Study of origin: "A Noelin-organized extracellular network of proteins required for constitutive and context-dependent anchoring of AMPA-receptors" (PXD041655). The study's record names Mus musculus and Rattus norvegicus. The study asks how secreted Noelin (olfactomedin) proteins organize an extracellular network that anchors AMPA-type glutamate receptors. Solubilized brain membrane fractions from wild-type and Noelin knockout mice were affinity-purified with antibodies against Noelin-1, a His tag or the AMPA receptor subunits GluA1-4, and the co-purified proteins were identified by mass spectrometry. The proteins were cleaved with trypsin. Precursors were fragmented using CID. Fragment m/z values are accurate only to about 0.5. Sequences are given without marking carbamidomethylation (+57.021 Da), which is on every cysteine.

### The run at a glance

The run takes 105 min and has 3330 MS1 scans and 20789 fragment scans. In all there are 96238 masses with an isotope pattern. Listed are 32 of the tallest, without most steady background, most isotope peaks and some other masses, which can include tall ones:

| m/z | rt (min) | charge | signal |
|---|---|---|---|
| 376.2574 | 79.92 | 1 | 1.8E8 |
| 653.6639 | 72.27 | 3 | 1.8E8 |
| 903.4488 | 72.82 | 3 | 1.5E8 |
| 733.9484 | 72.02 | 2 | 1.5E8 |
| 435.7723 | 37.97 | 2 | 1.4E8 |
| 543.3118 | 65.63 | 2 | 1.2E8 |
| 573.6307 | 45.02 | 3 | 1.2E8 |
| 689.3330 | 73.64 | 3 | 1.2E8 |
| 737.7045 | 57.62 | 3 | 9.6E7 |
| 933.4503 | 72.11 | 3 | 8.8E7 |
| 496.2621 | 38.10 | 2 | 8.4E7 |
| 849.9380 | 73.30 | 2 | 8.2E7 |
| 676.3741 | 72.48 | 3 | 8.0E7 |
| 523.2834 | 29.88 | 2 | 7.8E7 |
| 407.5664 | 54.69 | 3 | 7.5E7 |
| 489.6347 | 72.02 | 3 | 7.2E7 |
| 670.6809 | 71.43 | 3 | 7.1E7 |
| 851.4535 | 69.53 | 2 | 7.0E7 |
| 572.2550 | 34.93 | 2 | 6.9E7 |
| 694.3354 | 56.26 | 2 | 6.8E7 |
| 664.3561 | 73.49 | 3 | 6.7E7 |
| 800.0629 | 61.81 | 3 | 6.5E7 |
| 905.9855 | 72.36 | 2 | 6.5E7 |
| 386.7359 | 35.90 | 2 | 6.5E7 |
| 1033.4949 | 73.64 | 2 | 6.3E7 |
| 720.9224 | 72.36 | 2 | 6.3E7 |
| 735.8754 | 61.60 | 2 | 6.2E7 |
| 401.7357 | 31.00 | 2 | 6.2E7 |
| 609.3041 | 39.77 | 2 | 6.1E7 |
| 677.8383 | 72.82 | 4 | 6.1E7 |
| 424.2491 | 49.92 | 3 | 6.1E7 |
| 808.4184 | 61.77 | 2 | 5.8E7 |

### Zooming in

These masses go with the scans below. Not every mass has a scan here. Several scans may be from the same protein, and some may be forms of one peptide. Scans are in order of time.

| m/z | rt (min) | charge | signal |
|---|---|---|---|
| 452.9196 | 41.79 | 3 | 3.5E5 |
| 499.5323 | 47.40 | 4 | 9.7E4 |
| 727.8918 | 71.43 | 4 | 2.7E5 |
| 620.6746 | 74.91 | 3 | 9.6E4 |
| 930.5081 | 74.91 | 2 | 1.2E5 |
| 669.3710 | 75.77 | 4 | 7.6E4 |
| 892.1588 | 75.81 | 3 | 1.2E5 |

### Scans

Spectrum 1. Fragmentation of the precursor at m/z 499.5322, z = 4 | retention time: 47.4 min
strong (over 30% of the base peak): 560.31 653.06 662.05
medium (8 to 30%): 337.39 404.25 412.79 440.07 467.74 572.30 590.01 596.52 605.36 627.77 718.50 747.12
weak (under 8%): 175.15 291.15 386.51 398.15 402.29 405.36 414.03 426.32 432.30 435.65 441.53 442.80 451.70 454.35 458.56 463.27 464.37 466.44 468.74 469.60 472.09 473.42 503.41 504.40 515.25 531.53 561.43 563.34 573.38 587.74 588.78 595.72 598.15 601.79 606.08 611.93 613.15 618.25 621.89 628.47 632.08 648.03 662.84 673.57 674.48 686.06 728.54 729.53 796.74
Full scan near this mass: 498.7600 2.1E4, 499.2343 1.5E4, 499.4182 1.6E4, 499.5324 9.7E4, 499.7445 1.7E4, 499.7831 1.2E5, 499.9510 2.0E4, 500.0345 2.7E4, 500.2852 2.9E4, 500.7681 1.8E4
Sequence: LAHHLGAHSTPSILGVISGK
Confidence: 0.99
Other contenders: none in contention
Ions assigned: y(3) 291.15 | y(7)^2 337.39 | y(4) 404.25 | y(4) iso1 405.36 | y(5) 503.41 | y(6) 560.31 | y(6) iso1 561.43 | b(5) 572.30 | b(5) iso1 573.38 | b(12)-18^2 596.52 | b(12)^2 605.36 | b(13)-18^2 653.06 | b(13)^2 662.05 | b(14)^2 718.50 | b(15)^2 747.12

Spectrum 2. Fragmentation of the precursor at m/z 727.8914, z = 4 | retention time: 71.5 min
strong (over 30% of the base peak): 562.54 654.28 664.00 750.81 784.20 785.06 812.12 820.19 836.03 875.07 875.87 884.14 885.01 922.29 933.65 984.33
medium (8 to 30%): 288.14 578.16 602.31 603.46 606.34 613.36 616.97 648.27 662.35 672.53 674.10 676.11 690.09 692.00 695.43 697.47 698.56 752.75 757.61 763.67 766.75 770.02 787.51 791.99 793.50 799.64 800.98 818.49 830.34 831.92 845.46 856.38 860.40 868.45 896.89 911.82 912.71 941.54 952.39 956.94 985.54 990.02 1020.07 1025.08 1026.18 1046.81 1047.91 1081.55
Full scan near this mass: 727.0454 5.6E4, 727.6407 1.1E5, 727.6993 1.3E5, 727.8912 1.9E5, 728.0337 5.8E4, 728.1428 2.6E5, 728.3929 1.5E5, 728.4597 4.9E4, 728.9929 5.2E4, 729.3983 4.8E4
Sequence: LGKEETVLATVQALQTASHLSQQADLR via the M+1 peak
Confidence: 0.50
Other contenders: LGKEETVLATVQALQ(deam)TASHLSQQADLR (0.15); LGKEETVLATVQ(deam)ALQTASHLSQQADLR (0.15)
Ions assigned, assuming the first: y(2) 288.14 | y(5) 602.31 | y(11)^2 613.36 | y(12)^2 664.00 | y(21)^3 750.81 | y(14)^2 784.20 | b(23)^3 812.12 | y(15)^2 820.19 | b(24)^3 836.03 | y(16)^2 884.14 | y(17)^2 933.65 | b(9) 941.54 | y(18)^2 984.33

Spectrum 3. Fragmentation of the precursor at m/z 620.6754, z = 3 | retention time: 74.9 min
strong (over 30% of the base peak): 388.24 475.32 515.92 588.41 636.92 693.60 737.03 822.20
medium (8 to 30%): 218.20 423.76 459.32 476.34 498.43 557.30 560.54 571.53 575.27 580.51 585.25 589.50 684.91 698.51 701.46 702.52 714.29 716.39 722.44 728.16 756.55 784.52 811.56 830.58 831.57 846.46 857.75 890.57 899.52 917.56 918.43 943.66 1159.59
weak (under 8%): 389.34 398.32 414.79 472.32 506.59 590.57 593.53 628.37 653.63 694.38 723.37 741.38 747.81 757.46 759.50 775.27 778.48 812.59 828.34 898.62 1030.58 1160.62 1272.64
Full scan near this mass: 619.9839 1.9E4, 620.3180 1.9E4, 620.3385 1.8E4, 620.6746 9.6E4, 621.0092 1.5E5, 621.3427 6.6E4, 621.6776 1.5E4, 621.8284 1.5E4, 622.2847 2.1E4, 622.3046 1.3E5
Sequence: QDMSISLAALELLSGLAK
Confidence: 0.99
Other contenders: none in contention
Ions assigned: y(2) 218.20 | y(4) 388.24 | y(4) iso1 389.34 | b(8)^2 423.76 | b(9)^2 459.32 | y(9)^2 472.32 | y(5) 475.32 | y(5) iso1 476.34 | b(10)^2 515.92 | b(5)-18 557.30 | b(11)-18^2 571.53 | b(5) 575.27 | b(11)^2 580.51 | y(6) 588.41 | y(6) iso1 589.50 | b(12)^2 636.92 | b(13)^2 693.60 | y(7) 701.46 | y(7) iso1 702.52 | b(14)-18^2 728.16 | b(14)^2 737.03 | b(15)-18^2 756.55 | b(7) 775.27 | b(16)^2 822.20 | b(8)-18 828.34 | y(8) 830.58 | y(8) iso1 831.57 | b(8) 846.46 | b(17)^2 or y(17)-18^2 857.75 | b(9) 917.56 | b(9) iso1 918.43 | y(9) 943.66 | b(10) 1030.58 | b(11) 1159.59 | b(11) iso1 1160.62 | b(12) 1272.64

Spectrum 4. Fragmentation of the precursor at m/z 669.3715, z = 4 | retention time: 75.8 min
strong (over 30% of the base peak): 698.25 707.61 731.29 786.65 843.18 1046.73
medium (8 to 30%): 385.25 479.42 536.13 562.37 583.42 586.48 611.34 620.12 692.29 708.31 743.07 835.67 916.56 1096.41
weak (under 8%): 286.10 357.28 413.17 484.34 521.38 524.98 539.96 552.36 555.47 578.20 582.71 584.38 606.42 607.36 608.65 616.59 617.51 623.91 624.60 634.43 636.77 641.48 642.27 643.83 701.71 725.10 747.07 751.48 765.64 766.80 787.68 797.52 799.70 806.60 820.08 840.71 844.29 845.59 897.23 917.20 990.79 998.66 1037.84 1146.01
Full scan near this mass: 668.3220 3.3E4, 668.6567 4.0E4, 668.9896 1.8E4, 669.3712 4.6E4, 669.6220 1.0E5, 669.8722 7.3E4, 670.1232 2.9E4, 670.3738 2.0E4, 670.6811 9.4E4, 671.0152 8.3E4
Sequence: GIDVVVPYFISALETILPDRELSK
Confidence: 0.99
Other contenders: none in contention
Ions assigned: b(3) 286.10 | b(4) 385.25 | y(8)^2 479.42 | b(5) 484.34 | y(9)^2 536.13 | y(15)^3 562.37 | b(6) 583.42 | y(10)^2 586.48 | y(16)^3 611.34 | y(18)-18^3 or y(18)-17^3 692.29 | y(18)^3 698.25 | y(12)^2 707.61 | y(19)^3 731.29 | y(13)^2 743.07 | y(14)^2 786.65 | y(22)^3 835.67 | y(15)^2 or b(8) 843.18 | y(16)^2 916.56 | y(18)^2 1046.73 | y(19)^2 1096.41

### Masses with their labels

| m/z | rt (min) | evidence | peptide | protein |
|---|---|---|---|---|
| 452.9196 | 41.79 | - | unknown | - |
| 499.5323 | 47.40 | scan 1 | LAHHLGAHSTPSILGVISGK | Dnajc16 |
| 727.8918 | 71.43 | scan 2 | LGKEETVLATVQALQTASHLSQQADLR via the M+1 peak (modification uncertain) | Rpn2 |
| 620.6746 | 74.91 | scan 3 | QDMSISLAALELLSGLAK | Ralgapb |
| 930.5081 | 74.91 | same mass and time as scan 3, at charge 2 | QDMSISLAALELLSGLAK | Ralgapb |
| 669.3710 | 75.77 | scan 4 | GIDVVVPYFISALETILPDRELSK | Ralgapb |
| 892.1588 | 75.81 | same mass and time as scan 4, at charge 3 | GIDVVVPYFISALETILPDRELSK | Ralgapb |

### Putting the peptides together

- Scans 3 and 4: 2 peptides of Ral GTPase-activating protein subunit beta (Ralgapb, Q8BQZ4). These scans cover residues 567-590 and 765-782 of its 1484 residues.